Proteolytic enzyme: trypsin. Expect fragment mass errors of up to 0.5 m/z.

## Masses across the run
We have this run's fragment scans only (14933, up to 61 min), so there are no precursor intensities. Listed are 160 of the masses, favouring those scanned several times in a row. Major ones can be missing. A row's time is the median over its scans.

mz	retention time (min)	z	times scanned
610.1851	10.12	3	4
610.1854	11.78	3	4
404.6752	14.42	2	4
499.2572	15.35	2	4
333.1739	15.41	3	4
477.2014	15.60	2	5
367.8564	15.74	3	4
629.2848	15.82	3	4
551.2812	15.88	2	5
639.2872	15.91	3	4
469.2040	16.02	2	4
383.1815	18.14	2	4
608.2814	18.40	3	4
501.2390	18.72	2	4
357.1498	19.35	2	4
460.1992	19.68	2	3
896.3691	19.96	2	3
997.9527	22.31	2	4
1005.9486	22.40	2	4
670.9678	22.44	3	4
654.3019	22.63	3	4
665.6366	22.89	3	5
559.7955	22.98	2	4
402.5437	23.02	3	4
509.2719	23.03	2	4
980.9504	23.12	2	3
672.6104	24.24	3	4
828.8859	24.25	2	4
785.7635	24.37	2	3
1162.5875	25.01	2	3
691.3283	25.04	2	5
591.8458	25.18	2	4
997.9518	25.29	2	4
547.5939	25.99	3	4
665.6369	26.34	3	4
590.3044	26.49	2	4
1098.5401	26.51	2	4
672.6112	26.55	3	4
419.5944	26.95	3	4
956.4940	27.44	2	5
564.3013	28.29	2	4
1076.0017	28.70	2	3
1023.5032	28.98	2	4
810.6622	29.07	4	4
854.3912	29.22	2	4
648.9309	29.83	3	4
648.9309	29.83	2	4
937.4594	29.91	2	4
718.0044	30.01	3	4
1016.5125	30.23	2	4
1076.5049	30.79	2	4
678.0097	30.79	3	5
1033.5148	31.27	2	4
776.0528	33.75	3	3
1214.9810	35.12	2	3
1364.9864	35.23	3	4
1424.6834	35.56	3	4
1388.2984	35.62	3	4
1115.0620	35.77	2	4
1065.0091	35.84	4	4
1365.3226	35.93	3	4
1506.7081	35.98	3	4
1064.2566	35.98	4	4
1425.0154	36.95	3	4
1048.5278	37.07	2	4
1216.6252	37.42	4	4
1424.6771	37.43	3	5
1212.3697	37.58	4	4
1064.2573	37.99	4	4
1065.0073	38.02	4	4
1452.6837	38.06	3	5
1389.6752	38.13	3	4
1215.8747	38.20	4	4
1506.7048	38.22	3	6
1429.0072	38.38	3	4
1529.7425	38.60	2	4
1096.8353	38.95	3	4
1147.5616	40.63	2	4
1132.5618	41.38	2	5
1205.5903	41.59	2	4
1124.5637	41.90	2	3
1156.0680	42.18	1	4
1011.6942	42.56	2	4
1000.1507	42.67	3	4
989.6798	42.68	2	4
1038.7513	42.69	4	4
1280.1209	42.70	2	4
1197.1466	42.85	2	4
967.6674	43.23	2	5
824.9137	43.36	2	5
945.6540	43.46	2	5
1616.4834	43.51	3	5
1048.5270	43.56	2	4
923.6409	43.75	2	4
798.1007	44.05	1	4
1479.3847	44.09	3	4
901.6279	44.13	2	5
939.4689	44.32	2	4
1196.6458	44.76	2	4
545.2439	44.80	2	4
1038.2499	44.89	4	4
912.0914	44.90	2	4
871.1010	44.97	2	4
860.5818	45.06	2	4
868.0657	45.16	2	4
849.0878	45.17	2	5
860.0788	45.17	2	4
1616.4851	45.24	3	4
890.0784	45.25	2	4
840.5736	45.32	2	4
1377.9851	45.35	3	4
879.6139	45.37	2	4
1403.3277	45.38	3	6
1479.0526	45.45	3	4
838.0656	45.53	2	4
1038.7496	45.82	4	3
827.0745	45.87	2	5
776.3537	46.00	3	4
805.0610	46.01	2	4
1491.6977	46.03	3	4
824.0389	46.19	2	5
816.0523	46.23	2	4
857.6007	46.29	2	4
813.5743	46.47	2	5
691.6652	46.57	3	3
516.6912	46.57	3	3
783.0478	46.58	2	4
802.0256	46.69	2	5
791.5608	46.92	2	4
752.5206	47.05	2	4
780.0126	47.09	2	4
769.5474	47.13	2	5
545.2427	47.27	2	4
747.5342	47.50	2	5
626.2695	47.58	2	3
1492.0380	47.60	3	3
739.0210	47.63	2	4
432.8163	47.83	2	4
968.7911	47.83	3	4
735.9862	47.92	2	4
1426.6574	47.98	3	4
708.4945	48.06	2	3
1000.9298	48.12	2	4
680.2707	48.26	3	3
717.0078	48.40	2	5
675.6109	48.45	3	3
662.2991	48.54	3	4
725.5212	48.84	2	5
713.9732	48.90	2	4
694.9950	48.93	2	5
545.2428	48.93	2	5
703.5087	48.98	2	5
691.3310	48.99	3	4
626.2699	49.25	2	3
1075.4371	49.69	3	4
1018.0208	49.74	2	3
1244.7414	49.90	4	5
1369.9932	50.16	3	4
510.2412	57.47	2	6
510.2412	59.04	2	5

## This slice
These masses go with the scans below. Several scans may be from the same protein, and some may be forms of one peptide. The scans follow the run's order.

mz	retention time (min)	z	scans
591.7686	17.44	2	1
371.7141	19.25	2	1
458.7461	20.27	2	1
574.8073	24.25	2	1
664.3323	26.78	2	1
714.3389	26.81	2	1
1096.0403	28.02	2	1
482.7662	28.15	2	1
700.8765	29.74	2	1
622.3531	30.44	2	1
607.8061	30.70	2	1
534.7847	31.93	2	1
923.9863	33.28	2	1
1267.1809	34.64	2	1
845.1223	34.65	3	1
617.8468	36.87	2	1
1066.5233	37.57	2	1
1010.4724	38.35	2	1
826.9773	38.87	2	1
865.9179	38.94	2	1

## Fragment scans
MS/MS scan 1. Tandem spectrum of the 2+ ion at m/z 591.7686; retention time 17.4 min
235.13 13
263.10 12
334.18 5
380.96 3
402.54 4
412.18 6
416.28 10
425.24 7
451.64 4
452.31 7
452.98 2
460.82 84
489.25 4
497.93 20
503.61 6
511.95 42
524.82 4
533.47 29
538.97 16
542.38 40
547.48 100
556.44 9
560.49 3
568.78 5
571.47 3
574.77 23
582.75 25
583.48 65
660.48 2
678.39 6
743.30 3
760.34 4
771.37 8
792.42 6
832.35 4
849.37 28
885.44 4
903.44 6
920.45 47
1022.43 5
Annotation: 412.18 y4 | 678.39 y6 | 792.42 y7 | 849.37 y8 | 425.24 y8 2+ | 920.45 y9 | 460.82 y9 2+ | 542.38 y10 2+ | 263.10 b2 | 334.18 b3 | 771.37 b7 | 885.44 b8 | 1022.43 b9 | 511.95 b9 2+ | 547.48 b10 2+ | 832.35 y8-NH3 | 416.28 y8-H2O 2+ | 903.44 y9-NH3 | 533.47 y10-H2O 2+ | 235.13 a2 | 743.30 a7 | 582.75 prec-H2O 2+
Ranking:
#1 VYAGNEHNHAA | confident

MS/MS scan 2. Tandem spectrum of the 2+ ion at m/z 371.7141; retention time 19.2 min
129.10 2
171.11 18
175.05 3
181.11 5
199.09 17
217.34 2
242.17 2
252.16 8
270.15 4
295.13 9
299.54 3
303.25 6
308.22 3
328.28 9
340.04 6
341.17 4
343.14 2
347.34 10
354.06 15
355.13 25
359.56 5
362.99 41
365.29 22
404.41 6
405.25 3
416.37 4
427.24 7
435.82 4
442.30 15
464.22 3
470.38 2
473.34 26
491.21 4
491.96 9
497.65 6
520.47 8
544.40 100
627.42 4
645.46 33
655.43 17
Annotation: 175.05 y1 | 303.25 y2 | 416.37 y3 | 473.34 y4 | 544.40 y5 | 645.46 y6 | 199.09 b2 | 270.15 b3 | 627.42 y6-H2O | 181.11 b2-H2O | 252.16 b3-H2O | 171.11 a2 | 242.17 a3 | 362.99 prec-H2O 2+
Ranking:
#1 PTAGLQR | confident

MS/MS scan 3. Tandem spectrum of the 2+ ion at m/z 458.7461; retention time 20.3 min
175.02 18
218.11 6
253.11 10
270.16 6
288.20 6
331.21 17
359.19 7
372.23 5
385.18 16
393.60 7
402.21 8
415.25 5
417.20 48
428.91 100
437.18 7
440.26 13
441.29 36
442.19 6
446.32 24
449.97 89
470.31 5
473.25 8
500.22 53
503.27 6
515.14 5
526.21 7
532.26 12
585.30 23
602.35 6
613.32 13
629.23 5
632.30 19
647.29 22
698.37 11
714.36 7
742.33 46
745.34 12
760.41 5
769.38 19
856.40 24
Annotation: -
Ranking: no confident match

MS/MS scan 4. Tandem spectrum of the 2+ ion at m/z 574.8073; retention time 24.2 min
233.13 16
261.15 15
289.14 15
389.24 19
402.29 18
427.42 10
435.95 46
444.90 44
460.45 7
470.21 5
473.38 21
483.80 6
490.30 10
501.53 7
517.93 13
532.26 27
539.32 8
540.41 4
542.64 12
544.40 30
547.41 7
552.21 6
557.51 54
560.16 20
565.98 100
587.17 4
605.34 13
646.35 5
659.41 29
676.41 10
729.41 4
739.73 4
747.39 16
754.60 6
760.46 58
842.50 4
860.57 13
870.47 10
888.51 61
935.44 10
Annotation: 289.14 y2 | 402.29 y3 | 544.40 y5 | 659.41 y6 | 760.46 y7 | 888.51 y8 | 444.90 y8 2+ | 501.53 y9 2+ | 261.15 b2 | 389.24 b3 | 490.30 b4 | 605.34 b5 | 676.41 b6 | 747.39 b7 | 860.57 b8 | 870.47 y8-H2O | 435.95 y8-H2O 2+ | 729.41 b7-H2O | 842.50 b8-H2O | 233.13 a2 | 473.38 y4 or b4-NH3 | 565.98 prec-H2O 2+
Ranking:
#1 FIQTDAAINR | confident

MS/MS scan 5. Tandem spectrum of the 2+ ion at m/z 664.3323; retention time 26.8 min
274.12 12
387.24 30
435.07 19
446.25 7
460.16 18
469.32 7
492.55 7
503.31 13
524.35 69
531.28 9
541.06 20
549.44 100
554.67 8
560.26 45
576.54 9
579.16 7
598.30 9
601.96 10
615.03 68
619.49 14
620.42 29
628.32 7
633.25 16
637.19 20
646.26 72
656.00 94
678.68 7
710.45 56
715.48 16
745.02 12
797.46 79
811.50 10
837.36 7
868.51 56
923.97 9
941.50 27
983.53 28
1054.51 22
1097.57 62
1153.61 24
Annotation: 274.12 y2 | 387.24 y3 | 524.35 y4 | 710.45 y5 | 797.46 y6 | 868.51 y7 | 435.07 y7 2+ | 983.53 y8 | 492.55 y8 2+ | 1097.57 y9 | 549.44 y9 2+ | 615.03 y10 2+ | 460.16 b4 | 531.28 b5 | 941.50 b8 | 1054.51 b9 | 1153.61 b10
Ranking:
#1 VMNDASWHLVR | confident

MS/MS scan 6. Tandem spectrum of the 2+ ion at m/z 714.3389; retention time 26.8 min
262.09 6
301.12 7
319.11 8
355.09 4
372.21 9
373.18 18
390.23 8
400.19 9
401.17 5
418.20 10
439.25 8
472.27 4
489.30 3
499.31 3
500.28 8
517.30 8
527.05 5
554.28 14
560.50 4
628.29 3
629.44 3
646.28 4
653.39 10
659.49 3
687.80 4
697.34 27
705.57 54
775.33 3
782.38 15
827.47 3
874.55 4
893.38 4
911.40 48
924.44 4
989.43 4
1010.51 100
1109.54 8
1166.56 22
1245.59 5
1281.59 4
Annotation: 439.25 y3 | 554.28 y4 | 653.39 y5 | 782.38 y6 | 911.40 y7 | 1010.51 y8 | 1109.54 y9 | 1166.56 y10 | 262.09 b2 | 319.11 b3 | 418.20 b4 | 517.30 b5 | 646.28 b6 | 775.33 b7 | 874.55 b8 | 989.43 b9 | 1281.59 b11 | 893.38 y7-H2O | 301.12 b3-H2O | 400.19 b4-H2O | 499.31 b5-H2O | 500.28 b5-NH3 | 628.29 b6-H2O | 629.44 b6-NH3 | 390.23 a4 | 489.30 a5 | 705.57 prec-H2O 2+
Ranking:
#1 FNGVVEEVDYEK | confident

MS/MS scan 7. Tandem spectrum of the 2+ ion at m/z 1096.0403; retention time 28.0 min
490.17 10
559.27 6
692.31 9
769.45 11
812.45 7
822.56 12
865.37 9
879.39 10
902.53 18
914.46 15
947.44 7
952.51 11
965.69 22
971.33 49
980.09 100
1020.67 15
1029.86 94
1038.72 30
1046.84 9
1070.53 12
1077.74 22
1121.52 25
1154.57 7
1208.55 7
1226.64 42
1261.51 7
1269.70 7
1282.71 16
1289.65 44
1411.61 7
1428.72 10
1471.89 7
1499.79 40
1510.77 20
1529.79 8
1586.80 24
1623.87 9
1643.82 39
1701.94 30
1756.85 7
Annotation: 490.17 y4 | 692.31 y6 | 902.53 y8 | 1070.53 y10 | 1226.64 y11 | 1428.72 y13 | 1529.79 y14 | 1643.82 y16 | 1756.85 y17 | 879.39 y17 2+ | 952.51 y18 2+ | 1046.84 y20 2+ | 1121.52 b11 | 1289.65 b13 | 1499.79 b15 | 1701.94 b17 | 980.09 b19 2+ | 1029.86 b20 2+ | 1208.55 y11-H2O | 1411.61 y13-NH3 | 947.44 b10-H2O | 1020.67 b20-H2O 2+ | 1261.51 a13 | 1471.89 a15 | 822.56 y16 2+ or a9 | 1586.80 y15 or b16
Ranking:
#1 VMGFIGGTSDRPAPISDKEVD | confident

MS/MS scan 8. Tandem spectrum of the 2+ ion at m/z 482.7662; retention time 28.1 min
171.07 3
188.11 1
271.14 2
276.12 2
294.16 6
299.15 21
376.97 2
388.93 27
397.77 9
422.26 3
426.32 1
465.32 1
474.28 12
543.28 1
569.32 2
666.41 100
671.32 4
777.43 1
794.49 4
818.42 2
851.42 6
Annotation: 294.16 y2 | 422.26 y3 | 569.32 y4 | 666.41 y5 | 794.49 y6 | 397.77 y6 2+ | 851.42 y7 | 171.07 b2 | 299.15 b3 | 543.28 b5 | 671.32 b6 | 818.42 b7 | 276.12 y2-H2O | 777.43 y6-NH3 | 271.14 a3
Ranking:
#1 LGQPFQFK | confident

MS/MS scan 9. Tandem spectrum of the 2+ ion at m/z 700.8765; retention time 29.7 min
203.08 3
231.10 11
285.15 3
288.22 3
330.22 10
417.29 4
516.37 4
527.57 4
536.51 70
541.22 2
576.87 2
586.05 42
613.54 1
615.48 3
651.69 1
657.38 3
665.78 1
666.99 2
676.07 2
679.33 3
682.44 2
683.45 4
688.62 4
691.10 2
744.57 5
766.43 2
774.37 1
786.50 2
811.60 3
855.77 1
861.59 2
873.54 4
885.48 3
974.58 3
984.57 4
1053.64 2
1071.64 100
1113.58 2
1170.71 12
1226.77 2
Annotation: 288.22 y2 | 417.29 y3 | 516.37 y4 | 615.48 y5 | 744.57 y6 | 873.54 y7 | 974.58 y8 | 1071.64 y9 | 536.51 y9 2+ | 1170.71 y10 | 586.05 y10 2+ | 231.10 b2 | 330.22 b3 | 657.38 b6 | 786.50 b7 | 885.48 b8 | 984.57 b9 | 1113.58 b10 | 1226.77 b11 | 1053.64 y9-H2O | 576.87 y10-H2O 2+ | 203.08 a2
Ranking:
#1 VMVPTEEVVEIR | confident

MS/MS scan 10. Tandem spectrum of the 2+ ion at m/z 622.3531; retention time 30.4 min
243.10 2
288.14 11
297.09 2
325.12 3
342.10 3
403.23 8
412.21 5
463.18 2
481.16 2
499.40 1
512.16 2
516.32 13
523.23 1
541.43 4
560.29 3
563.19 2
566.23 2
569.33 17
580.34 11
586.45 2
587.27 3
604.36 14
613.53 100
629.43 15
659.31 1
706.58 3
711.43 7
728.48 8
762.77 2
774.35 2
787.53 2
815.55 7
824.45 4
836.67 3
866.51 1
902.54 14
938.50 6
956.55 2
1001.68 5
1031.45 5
Annotation: 288.14 y2 | 403.23 y3 | 815.55 y7 | 902.54 y8 | 1001.68 y9 | 342.10 b3 | 629.43 b6 | 956.55 b9 | 325.12 b3-NH3 | 412.21 b4-NH3 | 824.45 b8-NH3 | 938.50 b9-H2O | 516.32 y4 or b5 | 613.53 prec-H2O 2+
Ranking:
#1 QNVSSIVIDLR | confident

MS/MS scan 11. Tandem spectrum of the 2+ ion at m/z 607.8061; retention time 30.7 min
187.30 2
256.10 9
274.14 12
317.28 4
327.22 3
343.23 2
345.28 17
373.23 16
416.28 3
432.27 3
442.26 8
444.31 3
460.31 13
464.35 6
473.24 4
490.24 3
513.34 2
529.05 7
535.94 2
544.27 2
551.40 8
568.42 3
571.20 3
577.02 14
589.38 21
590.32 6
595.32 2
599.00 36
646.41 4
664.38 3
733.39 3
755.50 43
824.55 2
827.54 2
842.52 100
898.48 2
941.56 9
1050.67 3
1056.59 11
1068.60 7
Annotation: 317.28 y3 | 464.35 y4 | 551.40 y5 | 755.50 y7 | 842.52 y8 | 941.56 y9 | 1056.59 y10 | 529.05 y10 2+ | 274.14 b3 | 373.23 b4 | 460.31 b5 | 664.38 b7 | 898.48 b9 | 1068.60 b11 | 824.55 y8-H2O | 256.10 b3-H2O | 442.26 b5-H2O | 589.38 b6-H2O | 646.41 b7-H2O | 733.39 b8-H2O | 1050.67 b11-H2O | 345.28 a4 | 432.27 a5 | 599.00 prec-H2O 2+
Ranking:
#1 GTDVSFGSFGLK | confident

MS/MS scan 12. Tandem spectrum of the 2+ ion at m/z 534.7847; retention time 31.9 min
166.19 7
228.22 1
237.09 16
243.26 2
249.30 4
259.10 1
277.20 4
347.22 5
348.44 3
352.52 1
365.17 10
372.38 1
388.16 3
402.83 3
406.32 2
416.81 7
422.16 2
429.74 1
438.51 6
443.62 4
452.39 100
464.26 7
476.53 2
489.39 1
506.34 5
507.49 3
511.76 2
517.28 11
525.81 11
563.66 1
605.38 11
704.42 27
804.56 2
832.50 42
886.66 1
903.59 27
Annotation: 166.19 y1 | 237.09 y2 | 365.17 y3 | 464.26 y4 | 506.34 b3 | 605.38 b4 | 704.42 b5 | 832.50 b6 | 416.81 b6 2+ | 903.59 b7 | 452.39 b7 2+ | 347.22 y3-H2O | 525.81 prec-H2O 2+
Ranking:
#1 RWYVVQAF | confident

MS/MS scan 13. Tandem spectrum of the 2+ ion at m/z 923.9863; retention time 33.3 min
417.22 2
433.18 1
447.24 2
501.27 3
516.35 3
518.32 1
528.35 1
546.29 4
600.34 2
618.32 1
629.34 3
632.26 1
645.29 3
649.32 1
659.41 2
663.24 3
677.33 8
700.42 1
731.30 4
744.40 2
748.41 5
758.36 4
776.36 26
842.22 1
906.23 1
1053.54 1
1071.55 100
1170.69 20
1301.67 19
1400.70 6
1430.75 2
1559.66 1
Against scan 9, this peptide measures about 446.22 Da heavier. Shared peaks include that scan's y3, y4, y6, y9 and y10. Shifted by that mass: scan 9's b2 to 677.33 (b6 here), b3 to 776.36 (b7 here), b9 to 1430.75 (b13 here), b10 to 1559.66 (b14 here).
Annotation: 417.22 y3 | 516.35 y4 | 744.40 y6 | 1071.55 y9 | 1170.69 y10 | 1301.67 y11 | 1400.70 y12 | 447.24 b4 | 546.29 b5 | 677.33 b6 | 776.36 b7 | 1430.75 b13 | 1559.66 b14 | 1053.54 y9-H2O | 659.41 b6-H2O | 758.36 b7-H2O | 748.41 a7
Ranking:
#1 LFGEVMVPTEEVVEIR | confident

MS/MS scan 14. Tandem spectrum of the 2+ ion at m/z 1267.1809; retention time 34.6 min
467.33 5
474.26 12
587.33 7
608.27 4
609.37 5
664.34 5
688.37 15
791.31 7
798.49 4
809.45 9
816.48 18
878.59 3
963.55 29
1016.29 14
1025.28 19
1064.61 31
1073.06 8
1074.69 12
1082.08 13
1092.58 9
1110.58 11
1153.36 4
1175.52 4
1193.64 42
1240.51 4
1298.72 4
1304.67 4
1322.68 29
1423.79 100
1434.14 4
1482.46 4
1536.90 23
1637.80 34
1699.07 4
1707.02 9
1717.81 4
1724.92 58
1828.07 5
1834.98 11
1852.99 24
Annotation: 474.26 y4 | 587.33 y5 | 688.37 y6 | 816.48 y7 | 963.55 y8 | 1064.61 y9 | 1193.64 y10 | 1322.68 y11 | 1423.79 y12 | 1536.90 y13 | 1637.80 y14 | 1724.92 y15 | 1852.99 y16 | 1025.28 y18 2+ | 809.45 b8 | 1110.58 b11 | 1717.81 b16 | 798.49 y7-H2O | 1175.52 y10-H2O | 1304.67 y11-H2O | 1834.98 y16-H2O | 1016.29 y18-H2O 2+ | 467.33 b5-H2O | 664.34 b7-NH3 | 791.31 b8-H2O | 878.59 b9-H2O | 1092.58 b11-H2O | 1828.07 b17-H2O
Ranking:
#1 GVTVQPVQSTITEETFQTLLVSR | confident

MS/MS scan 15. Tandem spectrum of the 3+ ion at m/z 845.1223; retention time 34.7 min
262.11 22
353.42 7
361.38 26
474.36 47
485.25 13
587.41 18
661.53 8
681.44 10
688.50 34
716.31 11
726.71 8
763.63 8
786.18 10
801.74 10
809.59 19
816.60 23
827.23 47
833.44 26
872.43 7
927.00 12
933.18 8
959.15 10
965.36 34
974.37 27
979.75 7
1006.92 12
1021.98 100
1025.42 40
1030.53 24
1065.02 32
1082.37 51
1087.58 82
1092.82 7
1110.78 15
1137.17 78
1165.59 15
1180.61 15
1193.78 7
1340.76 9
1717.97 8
The same neutral mass as scan 14, at another charge and at about the same time. Recurring here: scan 14's b11, b16, y4, y5, y6, y7, y9 and y18 2+.
Annotation: 262.11 y2 | 361.38 y3 | 474.36 y4 | 587.41 y5 | 688.50 y6 | 816.60 y7 | 1065.02 y9 | 927.00 y16 2+ | 1025.42 y18 2+ | 485.25 b5 | 681.44 b7 | 809.59 b8 | 1110.78 b11 | 1340.76 b13 | 786.18 b15 2+ | 1717.97 b16 | 974.37 b18 2+ | 1030.53 b19 2+ | 979.75 b10-H2O | 1092.82 b11-H2O | 726.71 b14-H2O 2+ | 965.36 b18-H2O 2+ | 1021.98 b19-H2O 2+
Ranking:
#1 GVTVQPVQSTITEETFQTLLVSR | confident

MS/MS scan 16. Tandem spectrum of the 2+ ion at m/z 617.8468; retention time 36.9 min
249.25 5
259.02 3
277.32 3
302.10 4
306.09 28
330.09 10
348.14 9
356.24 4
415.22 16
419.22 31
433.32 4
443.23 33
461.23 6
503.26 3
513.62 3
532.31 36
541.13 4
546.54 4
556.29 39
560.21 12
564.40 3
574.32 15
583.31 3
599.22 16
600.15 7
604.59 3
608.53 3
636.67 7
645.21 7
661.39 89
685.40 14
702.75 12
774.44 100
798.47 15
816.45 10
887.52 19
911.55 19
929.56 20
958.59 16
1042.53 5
Annotation: 306.09 y2 | 419.22 y3 | 532.31 y4 | 661.39 y5 | 774.44 y6 | 887.52 y7 | 958.59 y8 | 348.14 b3 | 461.23 b4 | 574.32 b5 | 816.45 b7 | 929.56 b8 | 259.02 b2-H2O | 330.09 b3-H2O | 443.23 b4-H2O | 556.29 b5-H2O | 685.40 b6-H2O | 798.47 b7-H2O | 911.55 b8-H2O | 1042.53 b9-H2O | 249.25 a2 | 433.32 a4
Ranking:
#1 EFALLELLMR | confident

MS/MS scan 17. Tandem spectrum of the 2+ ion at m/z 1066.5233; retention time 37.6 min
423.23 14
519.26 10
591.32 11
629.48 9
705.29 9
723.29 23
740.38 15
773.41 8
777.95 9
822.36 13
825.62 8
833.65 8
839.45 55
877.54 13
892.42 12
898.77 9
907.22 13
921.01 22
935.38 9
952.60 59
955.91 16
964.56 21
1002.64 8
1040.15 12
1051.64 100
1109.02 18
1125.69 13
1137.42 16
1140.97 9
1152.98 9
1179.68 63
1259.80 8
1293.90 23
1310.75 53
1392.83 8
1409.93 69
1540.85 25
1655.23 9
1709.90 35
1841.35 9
Annotation: 723.29 y6 | 822.36 y7 | 1709.90 y15 | 423.23 b3 | 740.38 b6 | 839.45 b7 | 952.60 b8 | 1051.64 b9 | 1179.68 b10 | 1310.75 b11 | 1409.93 b12 | 1540.85 b13 | 921.01 b16 2+ | 964.56 b17 2+ | 705.29 y6-H2O | 935.38 y8-H2O
Ranking:
#1 KFFPGYVLVQMVMNDASW | confident

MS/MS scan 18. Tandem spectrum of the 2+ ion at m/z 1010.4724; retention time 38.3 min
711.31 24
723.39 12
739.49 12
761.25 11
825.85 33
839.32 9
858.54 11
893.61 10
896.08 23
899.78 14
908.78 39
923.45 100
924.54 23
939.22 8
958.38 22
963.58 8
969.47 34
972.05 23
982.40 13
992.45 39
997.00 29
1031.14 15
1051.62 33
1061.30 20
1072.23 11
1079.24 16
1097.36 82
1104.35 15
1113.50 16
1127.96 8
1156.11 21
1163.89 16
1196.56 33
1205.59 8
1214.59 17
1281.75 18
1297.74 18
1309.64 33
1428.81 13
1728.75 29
Relative to scan 17, this peptide measures about 112.10 Da lighter. Recurring here: that scan's y6. Shifted by that mass: that scan's b12 to 1297.74 (b11 here), b13 to 1428.81 (b12 here).
Annotation: 723.39 y6 | 969.47 y8 | 1097.36 y9 | 1196.56 y10 | 1309.64 y11 | 711.31 b6 | 923.45 b8 | 1051.62 b9 | 1297.74 b11 | 1428.81 b12 | 1728.75 b15 | 924.54 b8 iso1
Ranking:
#1 FFPGYVLVQM[Oxidation]VMNDASW | leaning
#2 FFPGYVLVQMVM[Oxidation]NDASW | doubtful

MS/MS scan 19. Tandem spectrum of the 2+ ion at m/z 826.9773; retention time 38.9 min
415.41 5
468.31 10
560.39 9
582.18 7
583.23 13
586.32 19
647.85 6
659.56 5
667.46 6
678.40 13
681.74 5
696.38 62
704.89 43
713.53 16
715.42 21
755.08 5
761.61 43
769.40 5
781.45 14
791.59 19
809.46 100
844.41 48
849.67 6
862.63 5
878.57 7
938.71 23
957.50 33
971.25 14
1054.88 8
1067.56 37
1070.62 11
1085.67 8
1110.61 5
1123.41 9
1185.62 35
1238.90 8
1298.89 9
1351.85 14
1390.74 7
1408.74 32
Annotation: 415.41 y4 | 586.32 y6 | 715.42 y7 | 844.41 y8 | 957.50 y9 | 1070.62 y10 | 1185.62 y11 | 1298.89 y12 | 468.31 b5 | 583.23 b6 | 696.38 b7 | 809.46 b8 | 938.71 b9 | 1067.56 b10 | 1351.85 b13 | 1408.74 b14 | 678.40 b7-H2O | 791.59 b8-H2O | 1390.74 b14-H2O | 781.45 a8
Ranking:
#1 GLALLDLIEEGNLGLI | confident

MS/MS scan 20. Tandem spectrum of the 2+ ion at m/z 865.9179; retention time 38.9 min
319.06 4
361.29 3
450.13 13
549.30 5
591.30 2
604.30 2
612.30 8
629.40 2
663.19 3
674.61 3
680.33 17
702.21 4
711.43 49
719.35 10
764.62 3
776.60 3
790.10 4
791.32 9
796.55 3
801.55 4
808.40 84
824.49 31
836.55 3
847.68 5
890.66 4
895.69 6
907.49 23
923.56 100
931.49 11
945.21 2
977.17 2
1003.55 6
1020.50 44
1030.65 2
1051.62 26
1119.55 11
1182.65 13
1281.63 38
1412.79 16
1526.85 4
Annotation: 319.06 y3 | 450.13 y4 | 549.30 y5 | 680.33 y6 | 808.40 y7 | 907.49 y8 | 1020.50 y9 | 1119.55 y10 | 612.30 b5 | 711.43 b6 | 824.49 b7 | 923.56 b8 | 1051.62 b9 | 1182.65 b10 | 1281.63 b11 | 1412.79 b12 | 1526.85 b13 | 791.32 y7-NH3 | 1003.55 y9-NH3 | 796.55 a7
Ranking:
#1 FFPGYVLVQMVMNDA | confident

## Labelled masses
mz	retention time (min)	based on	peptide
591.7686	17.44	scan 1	VYAGNEHNHAA
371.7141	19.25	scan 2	PTAGLQR
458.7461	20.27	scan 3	unlabelled
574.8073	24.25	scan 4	FIQTDAAINR
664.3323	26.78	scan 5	VMNDASWHLVR
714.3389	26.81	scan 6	FNGVVEEVDYEK
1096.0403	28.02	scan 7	VMGFIGGTSDRPAPISDKEVD
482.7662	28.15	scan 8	LGQPFQFK
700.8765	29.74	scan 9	VMVPTEEVVEIR
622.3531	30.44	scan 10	QNVSSIVIDLR
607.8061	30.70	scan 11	GTDVSFGSFGLK
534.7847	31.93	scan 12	RWYVVQAF
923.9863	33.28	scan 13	LFGEVMVPTEEVVEIR
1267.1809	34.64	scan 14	GVTVQPVQSTITEETFQTLLVSR
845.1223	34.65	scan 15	GVTVQPVQSTITEETFQTLLVSR
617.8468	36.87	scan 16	EFALLELLMR
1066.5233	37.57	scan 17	KFFPGYVLVQMVMNDASW
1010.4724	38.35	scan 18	FFPGYVLVQM[Oxidation]VMNDASW (site uncertain)
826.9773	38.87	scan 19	GLALLDLIEEGNLGLI
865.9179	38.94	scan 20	FFPGYVLVQMVMNDA